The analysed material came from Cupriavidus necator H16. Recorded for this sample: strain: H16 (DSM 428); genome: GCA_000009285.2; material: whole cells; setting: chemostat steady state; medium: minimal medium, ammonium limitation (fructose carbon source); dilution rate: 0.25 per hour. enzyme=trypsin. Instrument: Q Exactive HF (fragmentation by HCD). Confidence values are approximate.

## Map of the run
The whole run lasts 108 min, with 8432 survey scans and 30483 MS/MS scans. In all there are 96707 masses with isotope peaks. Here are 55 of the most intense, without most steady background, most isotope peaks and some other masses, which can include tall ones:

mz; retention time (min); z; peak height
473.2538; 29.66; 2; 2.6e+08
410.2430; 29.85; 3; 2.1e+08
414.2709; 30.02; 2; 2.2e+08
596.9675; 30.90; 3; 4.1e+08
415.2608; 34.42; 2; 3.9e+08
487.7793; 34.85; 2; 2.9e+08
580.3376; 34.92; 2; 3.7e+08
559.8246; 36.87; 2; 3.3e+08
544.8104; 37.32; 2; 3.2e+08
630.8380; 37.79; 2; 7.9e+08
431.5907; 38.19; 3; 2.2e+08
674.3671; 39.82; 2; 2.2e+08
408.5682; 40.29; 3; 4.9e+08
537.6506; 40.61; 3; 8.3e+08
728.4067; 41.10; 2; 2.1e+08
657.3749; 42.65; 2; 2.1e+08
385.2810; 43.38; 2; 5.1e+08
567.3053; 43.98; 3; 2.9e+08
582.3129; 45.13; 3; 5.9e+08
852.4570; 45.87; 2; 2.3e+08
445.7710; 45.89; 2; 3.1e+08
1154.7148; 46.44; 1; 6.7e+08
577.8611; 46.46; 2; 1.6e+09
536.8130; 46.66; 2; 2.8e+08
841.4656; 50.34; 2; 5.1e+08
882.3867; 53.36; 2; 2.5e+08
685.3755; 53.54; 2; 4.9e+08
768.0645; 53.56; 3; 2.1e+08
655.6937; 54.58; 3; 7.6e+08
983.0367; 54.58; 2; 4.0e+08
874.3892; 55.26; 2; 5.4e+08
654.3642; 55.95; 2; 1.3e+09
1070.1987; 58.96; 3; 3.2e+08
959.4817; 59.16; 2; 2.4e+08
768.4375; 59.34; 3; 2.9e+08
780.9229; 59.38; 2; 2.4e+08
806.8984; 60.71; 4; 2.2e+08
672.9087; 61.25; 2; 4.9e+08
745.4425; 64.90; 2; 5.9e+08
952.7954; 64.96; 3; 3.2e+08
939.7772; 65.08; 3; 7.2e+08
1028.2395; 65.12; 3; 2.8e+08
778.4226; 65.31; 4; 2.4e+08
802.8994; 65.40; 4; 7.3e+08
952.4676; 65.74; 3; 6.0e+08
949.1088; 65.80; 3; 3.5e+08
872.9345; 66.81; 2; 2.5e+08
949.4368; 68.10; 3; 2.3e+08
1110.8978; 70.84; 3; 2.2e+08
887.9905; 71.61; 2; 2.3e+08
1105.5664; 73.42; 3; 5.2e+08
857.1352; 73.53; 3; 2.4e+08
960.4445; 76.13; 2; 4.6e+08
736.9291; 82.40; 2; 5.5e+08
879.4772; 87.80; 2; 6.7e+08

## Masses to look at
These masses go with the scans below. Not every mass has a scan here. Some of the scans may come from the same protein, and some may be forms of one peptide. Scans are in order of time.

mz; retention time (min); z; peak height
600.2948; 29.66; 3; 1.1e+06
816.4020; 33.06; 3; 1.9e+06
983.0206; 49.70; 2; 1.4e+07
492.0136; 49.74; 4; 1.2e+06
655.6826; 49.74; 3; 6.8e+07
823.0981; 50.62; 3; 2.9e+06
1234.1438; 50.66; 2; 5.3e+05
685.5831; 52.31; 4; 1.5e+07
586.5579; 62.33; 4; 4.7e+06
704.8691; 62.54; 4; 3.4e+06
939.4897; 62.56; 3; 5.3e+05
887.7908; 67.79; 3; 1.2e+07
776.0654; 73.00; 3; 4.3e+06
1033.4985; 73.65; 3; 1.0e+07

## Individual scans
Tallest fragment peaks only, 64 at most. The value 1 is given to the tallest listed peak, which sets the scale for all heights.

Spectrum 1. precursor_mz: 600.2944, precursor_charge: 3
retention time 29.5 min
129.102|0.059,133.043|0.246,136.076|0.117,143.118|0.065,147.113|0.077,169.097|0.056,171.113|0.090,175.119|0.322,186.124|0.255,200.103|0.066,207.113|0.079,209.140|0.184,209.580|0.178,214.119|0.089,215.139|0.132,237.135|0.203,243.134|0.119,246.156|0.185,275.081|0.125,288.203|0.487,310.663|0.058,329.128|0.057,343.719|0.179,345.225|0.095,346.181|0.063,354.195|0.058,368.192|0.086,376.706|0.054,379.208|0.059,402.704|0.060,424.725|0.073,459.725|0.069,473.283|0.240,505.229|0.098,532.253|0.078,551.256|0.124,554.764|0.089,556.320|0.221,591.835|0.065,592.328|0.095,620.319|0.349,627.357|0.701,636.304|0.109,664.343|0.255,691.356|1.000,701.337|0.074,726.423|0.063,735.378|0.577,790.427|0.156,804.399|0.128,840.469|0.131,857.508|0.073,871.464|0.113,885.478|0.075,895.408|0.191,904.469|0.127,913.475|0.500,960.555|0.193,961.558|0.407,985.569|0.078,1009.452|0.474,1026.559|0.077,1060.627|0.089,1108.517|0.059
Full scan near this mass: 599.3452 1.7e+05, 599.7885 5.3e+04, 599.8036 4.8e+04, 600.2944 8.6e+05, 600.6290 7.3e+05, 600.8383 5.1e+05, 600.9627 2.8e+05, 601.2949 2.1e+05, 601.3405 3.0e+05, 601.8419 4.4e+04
Peptide: VAAHGDLAC(cam)NVAM(ox)QVAR
Reliability: 99%
Competing matches: none in contention
Identified fragments: immonium C(cam) = 133.04 | a(2) = 143.12 | b(2) = 171.11 | y(1) = 175.12 | internal NV-CO = 186.12 | internal NV = 214.12 | y(2) = 246.16 | internal C(cam)N = 275.08 | y(5)++ = 310.66 | y(3) = 345.23 | y(6)++ = 346.18 | b(8)++ = 368.19 | b(4) = 379.21 | y(4) = 473.28 | b(10)++ = 505.23 | b(6) = 551.26 | b(11)++ = 554.76 | y(5)-CH4SO = 556.32 | y(5) = 620.32 | y(6)-CH4SO = 627.36 | b(7) = 664.34 | y(6) = 691.36 | y(7)-CH4SO = 726.42 | b(8) = 735.38 | y(7) = 790.43 | y(8)-CH4SO = 840.47 | b(9) = 895.41 | y(8) = 904.47 | b(10) = 1009.45 | b(11) = 1108.52

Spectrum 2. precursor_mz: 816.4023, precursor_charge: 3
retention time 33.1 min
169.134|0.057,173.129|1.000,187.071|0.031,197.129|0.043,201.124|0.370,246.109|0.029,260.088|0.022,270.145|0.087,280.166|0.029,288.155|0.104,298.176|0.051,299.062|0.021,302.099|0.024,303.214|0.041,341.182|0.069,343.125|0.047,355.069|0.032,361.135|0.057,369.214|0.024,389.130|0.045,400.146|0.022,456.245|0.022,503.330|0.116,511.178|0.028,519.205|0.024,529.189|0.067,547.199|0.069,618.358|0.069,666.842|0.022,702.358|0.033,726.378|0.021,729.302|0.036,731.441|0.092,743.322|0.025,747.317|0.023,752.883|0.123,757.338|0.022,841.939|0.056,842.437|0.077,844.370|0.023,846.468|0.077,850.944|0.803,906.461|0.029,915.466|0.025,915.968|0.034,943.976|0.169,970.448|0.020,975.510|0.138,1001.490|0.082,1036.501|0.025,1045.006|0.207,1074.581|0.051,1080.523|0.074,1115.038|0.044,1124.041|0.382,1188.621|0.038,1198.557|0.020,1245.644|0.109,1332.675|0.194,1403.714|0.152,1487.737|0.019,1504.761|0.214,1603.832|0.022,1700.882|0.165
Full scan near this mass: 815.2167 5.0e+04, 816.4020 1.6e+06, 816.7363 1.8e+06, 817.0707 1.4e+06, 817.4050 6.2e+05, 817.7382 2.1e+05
Peptide: TVSASDGEPVTASGNVEDIDSIRK
Reliability: 99%
Competing matches: none in contention
Identified fragments: internal PV-CO = 169.13 | a(2) = 173.13 | internal GE = 187.07 | internal PV = 197.13 | b(2) = 201.12 | internal SAS = 246.11 | internal SDG = 260.09 | b(3)-H2O = 270.15 | internal PVT-H2O = 280.17 | b(3) = 288.16 | internal PVT = 298.18 | internal DGE = 302.10 | y(2) = 303.21 | b(4)-H2O = 341.18 | internal SASD = 361.14 | internal PVTA = 369.21 | internal SDGE = 389.13 | internal PVTAS = 456.25 | y(4) = 503.33 | y(5) = 618.36 | y(12)++ = 666.84 | y(13)++ = 702.36 | b(8)-H2O = 729.30 | y(6) = 731.44 | b(8) = 747.32 | y(14)++ = 752.88 | y(16)-H2O++ = 841.94 | y(16)-NH3++ = 842.44 | b(9) = 844.37 | y(7) = 846.47 | y(16)++ = 850.94 | y(17)-H2O++ = 906.46 | y(17)++ = 915.47 | y(17)++ M+1 = 915.97 | y(18)++ = 943.98 | y(8) = 975.51 | y(19)++ = 1001.49 | y(20)-NH3++ = 1036.50 | y(20)++ = 1045.01 | y(9) = 1074.58 | y(21)++ = 1080.52 | y(22)-H2O++ = 1115.04 | y(22)++ = 1124.04 | y(10) = 1188.62 | y(11) = 1245.64 | y(12) = 1332.68 | y(13) = 1403.71 | y(14)-NH3 = 1487.74 | y(14) = 1504.76 | y(15) = 1603.83 | y(16) = 1700.88

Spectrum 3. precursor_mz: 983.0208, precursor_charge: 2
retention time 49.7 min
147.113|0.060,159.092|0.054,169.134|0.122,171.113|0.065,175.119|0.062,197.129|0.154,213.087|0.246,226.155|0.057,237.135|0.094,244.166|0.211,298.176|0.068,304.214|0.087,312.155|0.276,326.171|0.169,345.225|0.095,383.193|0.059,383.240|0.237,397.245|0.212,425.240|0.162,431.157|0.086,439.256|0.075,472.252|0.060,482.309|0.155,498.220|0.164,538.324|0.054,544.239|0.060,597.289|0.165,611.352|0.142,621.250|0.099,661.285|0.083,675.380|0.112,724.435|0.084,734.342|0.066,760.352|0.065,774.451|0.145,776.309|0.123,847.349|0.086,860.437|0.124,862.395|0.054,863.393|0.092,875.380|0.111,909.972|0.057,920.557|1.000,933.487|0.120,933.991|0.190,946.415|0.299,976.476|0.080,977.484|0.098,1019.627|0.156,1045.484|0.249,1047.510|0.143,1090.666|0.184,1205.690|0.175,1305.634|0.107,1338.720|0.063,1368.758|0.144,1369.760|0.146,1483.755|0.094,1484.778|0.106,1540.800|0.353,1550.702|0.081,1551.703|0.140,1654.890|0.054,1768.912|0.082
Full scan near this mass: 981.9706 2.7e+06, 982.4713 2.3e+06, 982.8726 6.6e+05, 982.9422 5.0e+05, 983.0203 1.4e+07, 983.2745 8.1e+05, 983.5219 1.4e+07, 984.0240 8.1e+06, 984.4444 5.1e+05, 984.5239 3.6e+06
Peptide: VPDIGDYDAVPVIEVHVK
Reliability: 99%
Competing matches: none in contention
Identified fragments: y(1) = 147.11 | a(2) = 169.13 | internal IG = 171.11 | b(2) = 197.13 | internal PD = 213.09 | internal VH = 237.14 | b(3) = 312.16 | internal PDI = 326.17 | internal PDIG = 383.19 | y(3) = 383.24 | a(4) = 397.25 | b(4) = 425.24 | internal PVIE = 439.26 | y(4) = 482.31 | internal PDIGD = 498.22 | internal PVIEV = 538.32 | b(6) = 597.29 | y(5) = 611.35 | internal PDIGDY = 661.29 | internal PVIEVH = 675.38 | y(6) = 724.44 | b(7) = 760.35 | b(16)++ = 860.44 | b(8) = 875.38 | b(17)++ = 909.97 | y(8) = 920.56 | y(17)++ = 933.49 | y(17)++ M+1 = 933.99 | b(9) = 946.42 | y(9) = 1019.63 | b(10) = 1045.48 | y(10) = 1090.67 | y(11) = 1205.69 | y(12) = 1368.76 | y(12) M+1 = 1369.76 | y(14) = 1540.80 | y(16) = 1768.91

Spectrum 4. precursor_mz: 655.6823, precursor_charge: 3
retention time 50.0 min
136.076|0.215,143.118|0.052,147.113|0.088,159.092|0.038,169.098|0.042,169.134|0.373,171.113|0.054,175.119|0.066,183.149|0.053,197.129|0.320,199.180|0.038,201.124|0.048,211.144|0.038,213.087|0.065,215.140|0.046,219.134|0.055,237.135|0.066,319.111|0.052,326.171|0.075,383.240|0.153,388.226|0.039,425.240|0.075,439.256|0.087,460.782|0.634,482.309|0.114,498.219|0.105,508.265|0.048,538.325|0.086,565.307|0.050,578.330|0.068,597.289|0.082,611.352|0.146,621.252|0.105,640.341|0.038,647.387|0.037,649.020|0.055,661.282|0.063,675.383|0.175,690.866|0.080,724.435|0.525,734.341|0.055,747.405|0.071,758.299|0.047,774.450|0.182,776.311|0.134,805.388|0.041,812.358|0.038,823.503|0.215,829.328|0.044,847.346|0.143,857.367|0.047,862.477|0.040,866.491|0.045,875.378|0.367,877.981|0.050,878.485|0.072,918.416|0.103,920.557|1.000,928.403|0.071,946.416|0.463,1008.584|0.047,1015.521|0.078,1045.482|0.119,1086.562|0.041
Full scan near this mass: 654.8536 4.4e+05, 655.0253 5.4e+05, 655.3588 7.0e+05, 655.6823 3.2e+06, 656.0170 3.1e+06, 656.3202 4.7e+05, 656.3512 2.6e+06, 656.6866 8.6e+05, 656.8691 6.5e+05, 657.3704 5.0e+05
The same neutral mass as scan 3, in a different charge state and at about the same time. Shared peaks include scan 3's b(9), b(10), y(1), y(3), y(4), y(5), y(6) and y(8).
Peptide: VPDIGDYDAVPVIEVHVK
Reliability: 98%
Competing matches: none in contention
Identified fragments: immonium Y = 136.08 | internal IG-CO = 143.12 | y(1) = 147.11 | a(2) = 169.13 | internal IG = 171.11 | b(2) = 197.13 | internal PD = 213.09 | internal VH = 237.14 | internal PDI = 326.17 | y(3) = 383.24 | b(4) = 425.24 | internal PVIE = 439.26 | y(8)++ = 460.78 | y(4) = 482.31 | internal PDIGD = 498.22 | internal PVIEV = 538.33 | b(6) = 597.29 | y(5) = 611.35 | internal PDIGDY = 661.28 | internal PVIEVH = 675.38 | y(6) = 724.44 | y(7) = 823.50 | b(8)-H2O = 857.37 | b(8) = 875.38 | a(9) = 918.42 | y(8) = 920.56 | b(9)-H2O = 928.40 | b(9) = 946.42 | b(10) = 1045.48

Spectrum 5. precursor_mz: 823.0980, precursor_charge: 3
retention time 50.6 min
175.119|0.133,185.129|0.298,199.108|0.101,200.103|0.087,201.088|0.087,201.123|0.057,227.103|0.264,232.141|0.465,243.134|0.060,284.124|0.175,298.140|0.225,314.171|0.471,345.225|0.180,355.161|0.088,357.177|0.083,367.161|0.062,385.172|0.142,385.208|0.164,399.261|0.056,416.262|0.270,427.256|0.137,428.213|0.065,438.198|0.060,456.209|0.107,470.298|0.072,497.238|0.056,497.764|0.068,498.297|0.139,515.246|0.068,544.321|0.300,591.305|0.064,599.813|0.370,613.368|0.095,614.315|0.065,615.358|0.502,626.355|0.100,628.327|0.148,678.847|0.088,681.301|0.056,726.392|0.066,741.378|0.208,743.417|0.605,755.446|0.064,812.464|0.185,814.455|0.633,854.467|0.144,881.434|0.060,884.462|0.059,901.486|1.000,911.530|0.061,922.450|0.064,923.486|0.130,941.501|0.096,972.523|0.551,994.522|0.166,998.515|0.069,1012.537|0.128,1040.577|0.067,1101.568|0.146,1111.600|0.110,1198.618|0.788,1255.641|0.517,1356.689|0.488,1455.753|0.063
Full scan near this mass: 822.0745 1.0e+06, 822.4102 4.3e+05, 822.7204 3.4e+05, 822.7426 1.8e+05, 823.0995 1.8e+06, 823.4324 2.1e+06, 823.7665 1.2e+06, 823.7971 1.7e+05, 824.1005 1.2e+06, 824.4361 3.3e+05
Peptide: LAELAGADLSAVTGPEASAQAQALGR
Reliability: 99%
Competing matches: none in contention
Identified fragments: y(1) = 175.12 | b(2) = 185.13 | internal PE-CO = 199.11 | internal AQ = 200.10 | internal AE = 201.09 | internal LS = 201.12 | internal PE = 227.10 | y(2) = 232.14 | internal EL = 243.13 | internal GPE = 284.12 | internal PEA = 298.14 | b(3) = 314.17 | y(3) = 345.23 | internal GPEA = 355.16 | internal GADL = 357.18 | internal TGPE = 385.17 | internal AELA = 385.21 | a(4) = 399.26 | y(4) = 416.26 | b(4) = 427.26 | internal PEASA = 456.21 | a(5) = 470.30 | b(5) = 498.30 | y(5) = 544.32 | y(12)-NH3++ = 591.31 | y(12)++ = 599.81 | y(6) = 615.36 | b(7) = 626.36 | y(13)++ = 628.33 | y(14)++ = 678.85 | y(7)-NH3 = 726.39 | b(8) = 741.38 | y(7) = 743.42 | y(8) = 814.46 | b(9) = 854.47 | y(9)-NH3 = 884.46 | y(9) = 901.49 | b(10)-H2O = 923.49 | b(10) = 941.50 | y(10) = 972.52 | b(11)-H2O = 994.52 | b(11) = 1012.54 | y(11) = 1101.57 | b(12) = 1111.60 | y(12) = 1198.62 | y(13) = 1255.64 | y(14) = 1356.69 | y(15) = 1455.75

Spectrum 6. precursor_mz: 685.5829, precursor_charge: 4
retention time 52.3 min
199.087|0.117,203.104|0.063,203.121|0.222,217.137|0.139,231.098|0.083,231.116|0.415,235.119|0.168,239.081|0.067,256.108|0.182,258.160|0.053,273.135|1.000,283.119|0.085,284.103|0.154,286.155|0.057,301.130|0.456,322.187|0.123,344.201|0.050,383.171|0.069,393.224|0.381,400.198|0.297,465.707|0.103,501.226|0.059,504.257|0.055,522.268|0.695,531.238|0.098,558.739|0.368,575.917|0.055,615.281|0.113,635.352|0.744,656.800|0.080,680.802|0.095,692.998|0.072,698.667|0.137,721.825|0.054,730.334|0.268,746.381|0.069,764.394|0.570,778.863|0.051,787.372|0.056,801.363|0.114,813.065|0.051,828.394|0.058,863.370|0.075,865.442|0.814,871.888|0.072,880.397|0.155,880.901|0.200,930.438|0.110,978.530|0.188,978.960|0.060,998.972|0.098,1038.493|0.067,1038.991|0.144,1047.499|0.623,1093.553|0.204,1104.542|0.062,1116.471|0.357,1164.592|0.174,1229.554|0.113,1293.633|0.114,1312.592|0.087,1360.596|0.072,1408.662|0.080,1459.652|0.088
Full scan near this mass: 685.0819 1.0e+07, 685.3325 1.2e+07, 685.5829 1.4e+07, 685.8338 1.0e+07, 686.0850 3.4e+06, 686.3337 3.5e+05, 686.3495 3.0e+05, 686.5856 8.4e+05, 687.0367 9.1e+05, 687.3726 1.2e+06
Peptide: NWVMIPHVTNHDEADITELEAFR as its M+2 isotope
Reliability: 99%
Competing matches: none in contention
Identified fragments: internal TE-CO = 203.10 | internal VM-CO = 203.12 | internal TE = 231.10 | internal VM = 231.12 | internal PH = 235.12 | internal WV-CO = 258.16 | a(2) = 273.14 | b(2)-H2O = 283.12 | b(2)-NH3 = 284.10 | internal WV = 286.16 | b(2) = 301.13 | y(2) = 322.19 | internal VMI = 344.20 | b(3)-NH3 = 383.17 | y(3) = 393.22 | b(3) = 400.20 | y(4)-H2O = 504.26 | y(4) = 522.27 | b(4) = 531.24 | y(5) = 635.35 | y(18)+++ = 698.67 | y(6)-H2O = 746.38 | y(6) = 764.39 | b(13)++ = 787.37 | y(21)+++ = 813.07 | y(7) = 865.44 | b(15)-NH3++ = 871.89 | b(15)++ = 880.40 | y(15)++ = 880.90 | y(16)++ = 930.44 | y(8) = 978.53 | y(17)++ = 998.97 | y(18)-H2O++ = 1038.49 | y(18)-NH3++ = 1038.99 | y(18)++ = 1047.50 | y(9) = 1093.55 | y(10) = 1164.59 | y(11) = 1293.63 | y(12) = 1408.66

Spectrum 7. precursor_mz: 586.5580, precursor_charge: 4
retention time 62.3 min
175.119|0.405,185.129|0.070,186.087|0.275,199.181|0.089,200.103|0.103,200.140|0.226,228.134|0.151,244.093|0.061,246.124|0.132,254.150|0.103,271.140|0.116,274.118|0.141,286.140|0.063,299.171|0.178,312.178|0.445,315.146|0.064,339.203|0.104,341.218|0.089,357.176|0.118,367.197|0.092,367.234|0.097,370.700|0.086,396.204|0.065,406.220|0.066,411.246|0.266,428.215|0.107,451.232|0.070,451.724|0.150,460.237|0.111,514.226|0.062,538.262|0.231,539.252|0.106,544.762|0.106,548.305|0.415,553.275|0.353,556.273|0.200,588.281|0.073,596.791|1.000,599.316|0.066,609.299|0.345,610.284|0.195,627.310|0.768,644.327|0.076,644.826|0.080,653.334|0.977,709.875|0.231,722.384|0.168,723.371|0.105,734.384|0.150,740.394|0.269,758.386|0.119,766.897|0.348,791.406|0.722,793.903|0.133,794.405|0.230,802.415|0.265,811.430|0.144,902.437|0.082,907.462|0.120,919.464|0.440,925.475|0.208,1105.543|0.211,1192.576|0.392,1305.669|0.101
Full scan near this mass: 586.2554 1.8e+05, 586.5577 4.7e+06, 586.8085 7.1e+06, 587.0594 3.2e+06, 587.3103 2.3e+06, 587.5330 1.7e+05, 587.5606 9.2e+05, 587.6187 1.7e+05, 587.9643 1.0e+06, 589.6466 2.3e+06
Peptide: QAALGDALANLLSWQGWHVHR
Reliability: 99%
Competing matches: none in contention
Identified fragments: y(1) = 175.12 | internal AL = 185.13 | internal AN = 186.09 | b(2) = 200.10 | internal NL-CO = 200.14 | internal NL = 228.13 | internal GDA = 244.09 | internal SW-CO = 246.12 | b(3) = 271.14 | internal SW = 274.12 | internal LGD = 286.14 | internal LAN = 299.17 | y(2) = 312.18 | internal WQ = 315.15 | internal NLL = 341.22 | internal ALGD = 357.18 | b(4)-NH3 = 367.20 | y(6)++ = 396.20 | y(3) = 411.25 | y(7)-NH3++ = 451.72 | y(7)++ = 460.24 | b(6)-H2O = 538.26 | b(6)-NH3 = 539.25 | y(8)-NH3++ = 544.76 | y(4) = 548.31 | y(8)++ = 553.28 | b(6) = 556.27 | y(9)-NH3++ = 588.28 | y(9)++ = 596.79 | a(7) = 599.32 | b(7)-H2O = 609.30 | b(7)-NH3 = 610.28 | b(7) = 627.31 | y(10)-H2O++ = 644.33 | y(10)-NH3++ = 644.83 | y(10)++ = 653.33 | y(11)++ = 709.88 | b(8)-H2O = 722.38 | b(8)-NH3 = 723.37 | y(5) = 734.38 | b(8) = 740.39 | y(12)-NH3++ = 758.39 | y(12)++ = 766.90 | y(6) = 791.41 | y(13)-NH3++ = 793.90 | b(9)-NH3 = 794.41 | y(13)++ = 802.42 | b(9) = 811.43 | y(7)-NH3 = 902.44 | b(10)-H2O = 907.46 | y(7) = 919.46 | b(10) = 925.48 | y(8) = 1105.54 | y(9) = 1192.58 | y(10) = 1305.67

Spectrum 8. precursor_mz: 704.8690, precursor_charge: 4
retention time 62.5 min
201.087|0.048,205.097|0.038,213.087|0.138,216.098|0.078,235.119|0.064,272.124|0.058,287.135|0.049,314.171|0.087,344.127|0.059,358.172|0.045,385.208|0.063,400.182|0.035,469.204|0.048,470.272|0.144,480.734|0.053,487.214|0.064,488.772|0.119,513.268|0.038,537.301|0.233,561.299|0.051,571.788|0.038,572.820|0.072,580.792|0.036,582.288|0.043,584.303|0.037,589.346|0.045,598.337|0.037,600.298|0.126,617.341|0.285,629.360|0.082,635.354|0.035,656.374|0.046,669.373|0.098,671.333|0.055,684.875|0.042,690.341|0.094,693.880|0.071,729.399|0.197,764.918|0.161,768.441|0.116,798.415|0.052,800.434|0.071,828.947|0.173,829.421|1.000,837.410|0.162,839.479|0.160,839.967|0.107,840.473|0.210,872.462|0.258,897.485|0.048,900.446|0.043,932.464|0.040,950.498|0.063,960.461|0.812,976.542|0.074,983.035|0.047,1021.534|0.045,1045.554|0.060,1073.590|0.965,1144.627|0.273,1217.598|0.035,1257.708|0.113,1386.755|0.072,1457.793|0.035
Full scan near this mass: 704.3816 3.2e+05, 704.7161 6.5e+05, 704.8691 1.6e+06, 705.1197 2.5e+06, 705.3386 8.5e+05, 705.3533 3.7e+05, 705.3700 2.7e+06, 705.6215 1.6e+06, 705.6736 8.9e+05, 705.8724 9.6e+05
Peptide: RLAEFPDMLSGAAAELAPHAVAFYLR
Reliability: 99%
Competing matches: none in contention
Identified fragments: internal AE = 201.09 | internal PD = 213.09 | internal SGA = 216.10 | internal PH = 235.12 | internal AAE = 272.12 | internal SGAA = 287.14 | internal LAE = 314.17 | internal PDM = 344.13 | internal AAEL = 385.21 | b(4) = 470.27 | b(8)++ = 480.73 | y(8)++ = 488.77 | y(9)++ = 537.30 | b(10)-H2O++ = 571.79 | y(10)++ = 572.82 | b(10)++ = 580.79 | a(5) = 589.35 | y(4) = 598.34 | b(11)-H2O++ = 600.30 | b(5) = 617.34 | y(11)++ = 629.36 | y(5) = 669.37 | b(13)-H2O++ = 671.33 | y(12)-H2O++ = 684.88 | y(12)++ = 693.88 | y(13)++ = 729.40 | y(14)++ = 764.92 | y(6) = 768.44 | y(15)++ = 800.43 | y(16)++ = 828.95 | b(7) = 829.42 | y(7) = 839.48 | y(17)++ = 872.46 | a(8) = 932.46 | b(8) = 960.46 | y(8) = 976.54 | y(9) = 1073.59 | y(10) = 1144.63 | b(11) = 1217.60 | y(11) = 1257.71 | y(12) = 1386.76 | y(13) = 1457.79

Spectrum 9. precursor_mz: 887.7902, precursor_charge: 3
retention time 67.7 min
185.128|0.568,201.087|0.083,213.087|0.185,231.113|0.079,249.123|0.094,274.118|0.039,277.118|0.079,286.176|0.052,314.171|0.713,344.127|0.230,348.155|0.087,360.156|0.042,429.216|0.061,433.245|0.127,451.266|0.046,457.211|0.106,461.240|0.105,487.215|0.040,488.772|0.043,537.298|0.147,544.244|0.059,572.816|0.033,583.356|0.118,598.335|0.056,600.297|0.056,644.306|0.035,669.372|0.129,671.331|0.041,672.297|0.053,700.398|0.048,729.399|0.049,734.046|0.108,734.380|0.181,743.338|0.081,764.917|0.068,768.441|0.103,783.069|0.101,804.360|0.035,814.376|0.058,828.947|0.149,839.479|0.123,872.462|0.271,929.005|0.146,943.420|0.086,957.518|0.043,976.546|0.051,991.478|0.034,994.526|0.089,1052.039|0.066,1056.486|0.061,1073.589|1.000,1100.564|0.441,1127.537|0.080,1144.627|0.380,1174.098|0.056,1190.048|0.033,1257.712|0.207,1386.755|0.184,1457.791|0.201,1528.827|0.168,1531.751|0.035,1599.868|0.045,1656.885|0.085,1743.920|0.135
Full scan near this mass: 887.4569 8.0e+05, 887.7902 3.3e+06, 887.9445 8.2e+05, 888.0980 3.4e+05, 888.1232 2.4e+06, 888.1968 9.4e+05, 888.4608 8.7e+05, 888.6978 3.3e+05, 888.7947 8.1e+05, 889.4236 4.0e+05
Peptide: LAEFPDMLSGAAAELAPHAVAFYLR as its M+1 isotope
Reliability: 99%
Competing matches: none in contention
Identified fragments: b(2) = 185.13 | internal AE = 201.09 | internal PD = 213.09 | internal EF-CO = 249.12 | internal EF = 277.12 | a(3) = 286.18 | b(3) = 314.17 | internal PDM = 344.13 | internal AEF = 348.16 | internal FPD = 360.16 | a(4) = 433.25 | y(3) = 451.27 | internal PDML = 457.21 | b(4) = 461.24 | y(8)++ = 488.77 | y(9)++ = 537.30 | internal PDMLS = 544.24 | y(10)++ = 572.82 | y(4) = 598.34 | y(5) = 669.37 | y(13)++ = 729.40 | y(14)++ = 764.92 | y(6) = 768.44 | y(22)+++ = 783.07 | b(7) = 804.36 | y(16)++ = 828.95 | y(7) = 839.48 | y(17)++ = 872.46 | y(18)++ = 929.01 | y(8) = 976.55 | y(19)++ = 994.53 | y(20)++ = 1052.04 | y(9) = 1073.59 | y(21)++ = 1100.56 | y(10) = 1144.63 | y(22)++ = 1174.10 | y(11) = 1257.71 | y(12) = 1386.76 | y(13) = 1457.79 | y(14) = 1528.83 | y(15) = 1599.87 | y(16) = 1656.89 | y(17) = 1743.92

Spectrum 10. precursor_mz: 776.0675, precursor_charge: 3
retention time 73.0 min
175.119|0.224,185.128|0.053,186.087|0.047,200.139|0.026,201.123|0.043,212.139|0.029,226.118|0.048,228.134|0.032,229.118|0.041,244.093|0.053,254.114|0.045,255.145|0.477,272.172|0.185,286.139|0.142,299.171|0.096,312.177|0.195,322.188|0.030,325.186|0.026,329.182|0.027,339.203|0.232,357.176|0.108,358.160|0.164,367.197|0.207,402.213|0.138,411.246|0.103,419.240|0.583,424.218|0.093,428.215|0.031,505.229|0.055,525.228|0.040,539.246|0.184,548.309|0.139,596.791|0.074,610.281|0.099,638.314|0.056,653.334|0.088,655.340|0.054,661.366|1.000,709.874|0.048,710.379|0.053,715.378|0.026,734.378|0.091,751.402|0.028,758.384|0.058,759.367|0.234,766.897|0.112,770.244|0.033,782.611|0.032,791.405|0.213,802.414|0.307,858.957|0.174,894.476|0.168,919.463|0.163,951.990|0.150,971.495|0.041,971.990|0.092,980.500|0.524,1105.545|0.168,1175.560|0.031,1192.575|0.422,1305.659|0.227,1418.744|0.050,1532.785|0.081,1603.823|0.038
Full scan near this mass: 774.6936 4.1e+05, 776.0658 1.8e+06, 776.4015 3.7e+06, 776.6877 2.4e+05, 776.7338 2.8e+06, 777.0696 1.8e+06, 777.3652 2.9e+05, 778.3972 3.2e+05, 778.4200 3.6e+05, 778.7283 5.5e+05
Relative to scan 7, the neutral mass is about 17.02 Da lighter. Shared peaks include that scan's y(8), y(9), y(9)++, y(10), y(10)++, y(11)++, y(12)++ and y(13)++. Shifted by that mass: that scan's b(3) to 254.11, b(6) to 539.25, b(7) to 610.28.
Peptide: (pyro)-QAALGDALANLLSWQGWHVHR
Reliability: 99%
Competing matches: none in contention
Identified fragments: y(1) = 175.12 | internal AL = 185.13 | internal AN = 186.09 | internal NL-CO = 200.14 | internal LS = 201.12 | a(3) = 226.12 | internal NL = 228.13 | internal GDA = 244.09 | b(3) = 254.11 | internal LGD = 286.14 | internal LAN = 299.17 | y(2) = 312.18 | a(4) = 339.20 | internal ALGD = 357.18 | b(4) = 367.20 | y(3) = 411.25 | b(5) = 424.22 | b(6) = 539.25 | y(4) = 548.31 | y(9)++ = 596.79 | b(7) = 610.28 | y(10)++ = 653.33 | y(11)++ = 709.87 | y(11)++ M+1 = 710.38 | y(19)+++ = 715.38 | y(5) = 734.38 | y(12)-NH3++ = 758.38 | y(12)++ = 766.90 | y(6) = 791.41 | y(13)++ = 802.41 | y(14)++ = 858.96 | y(15)++ = 894.48 | y(7) = 919.46 | y(16)++ = 951.99 | y(17)-H2O++ = 971.50 | y(17)-NH3++ = 971.99 | y(17)++ = 980.50 | y(8) = 1105.55 | y(9) = 1192.58 | y(10) = 1305.66 | y(11) = 1418.74 | y(12) = 1532.79 | y(13) = 1603.82

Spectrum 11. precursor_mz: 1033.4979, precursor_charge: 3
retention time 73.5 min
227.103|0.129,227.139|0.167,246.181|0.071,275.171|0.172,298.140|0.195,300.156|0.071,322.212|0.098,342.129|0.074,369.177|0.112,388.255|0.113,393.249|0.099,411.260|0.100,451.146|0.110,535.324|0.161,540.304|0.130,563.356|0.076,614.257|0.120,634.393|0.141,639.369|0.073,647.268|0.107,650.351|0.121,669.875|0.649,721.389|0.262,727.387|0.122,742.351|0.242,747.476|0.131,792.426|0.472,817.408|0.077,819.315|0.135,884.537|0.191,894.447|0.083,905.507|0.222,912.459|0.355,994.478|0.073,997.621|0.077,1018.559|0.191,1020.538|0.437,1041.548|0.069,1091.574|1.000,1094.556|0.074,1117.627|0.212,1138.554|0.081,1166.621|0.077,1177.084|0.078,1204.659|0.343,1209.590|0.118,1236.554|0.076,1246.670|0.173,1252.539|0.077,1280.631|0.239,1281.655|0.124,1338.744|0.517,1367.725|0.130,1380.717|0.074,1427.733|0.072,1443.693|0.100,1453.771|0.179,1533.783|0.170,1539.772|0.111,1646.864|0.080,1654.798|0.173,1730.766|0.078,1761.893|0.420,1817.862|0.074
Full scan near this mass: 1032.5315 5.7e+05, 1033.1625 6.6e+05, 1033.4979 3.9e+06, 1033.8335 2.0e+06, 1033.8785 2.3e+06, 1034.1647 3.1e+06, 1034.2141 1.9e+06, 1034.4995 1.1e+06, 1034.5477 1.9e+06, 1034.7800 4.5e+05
Peptide: GLKPGDASWPEAAYN(deam)GDYIADIAADFLAGK as its M+1 isotope
Reliability: 90%
Competing matches: none in contention
Identified fragments: internal PE = 227.10 | y(3) = 275.17 | internal PEA = 298.14 | internal IAD = 300.16 | internal PEAA = 369.18 | y(4) = 388.26 | internal YN(deam)GD = 451.15 | y(5) = 535.32 | internal PGDASW = 614.26 | internal PEAAYN(deam) = 647.27 | y(6) = 650.35 | y(7) = 721.39 | y(8) = 792.43 | b(9)-H2O = 894.45 | y(9) = 905.51 | b(9) = 912.46 | y(10) = 1020.54 | y(11) = 1091.57 | b(11) = 1138.55 | y(12) = 1204.66 | b(12) = 1209.59 | b(13) = 1280.63 | y(13) = 1367.73 | b(14) = 1443.69 | y(15) = 1539.77 | y(16) = 1654.80 | b(17) = 1730.77 | y(17) = 1817.86

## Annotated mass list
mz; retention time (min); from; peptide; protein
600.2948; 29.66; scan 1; VAAHGDLAC(cam)NVAM(ox)QVAR; argS
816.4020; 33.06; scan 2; TVSASDGEPVTASGNVEDIDSIRK; argS
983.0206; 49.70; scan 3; VPDIGDYDAVPVIEVHVK; pdhB
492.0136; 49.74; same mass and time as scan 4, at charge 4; VPDIGDYDAVPVIEVHVK; pdhB
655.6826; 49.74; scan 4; VPDIGDYDAVPVIEVHVK; pdhB
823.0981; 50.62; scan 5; LAELAGADLSAVTGPEASAQAQALGR; argS
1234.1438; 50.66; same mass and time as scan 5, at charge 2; LAELAGADLSAVTGPEASAQAQALGR; argS
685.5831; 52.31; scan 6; NWVMIPHVTNHDEADITELEAFR as its M+2 isotope; pdhB
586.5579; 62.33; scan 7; QAALGDALANLLSWQGWHVHR; argS
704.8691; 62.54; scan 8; RLAEFPDMLSGAAAELAPHAVAFYLR; argS
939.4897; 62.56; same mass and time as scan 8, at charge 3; RLAEFPDMLSGAAAELAPHAVAFYLR; argS
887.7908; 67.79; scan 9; LAEFPDMLSGAAAELAPHAVAFYLR as its M+1 isotope; argS
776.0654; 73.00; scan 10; (pyro)-QAALGDALANLLSWQGWHVHR; argS
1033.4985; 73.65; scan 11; GLKPGDASWPEAAYN(deam)GDYIADIAADFLAGK as its M+1 isotope; argS

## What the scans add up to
- Scans 1, 2, 5, 7, 8, 9, 10 and 11: 7 peptides of Arginine--tRNA ligase (argS, Q0KFB0). These scans cover residues 37-53, 145-165, 189-242 and 492-543 of its 595 residues.
- Scans 3, 4 and 6: 2 peptides of Dihydrolipoyllysine-residue acetyltransferase component of pyruvate dehydrogenase complex (pdhB, Q59098). These scans cover residues 9-26 and 346-368 of its 553 residues.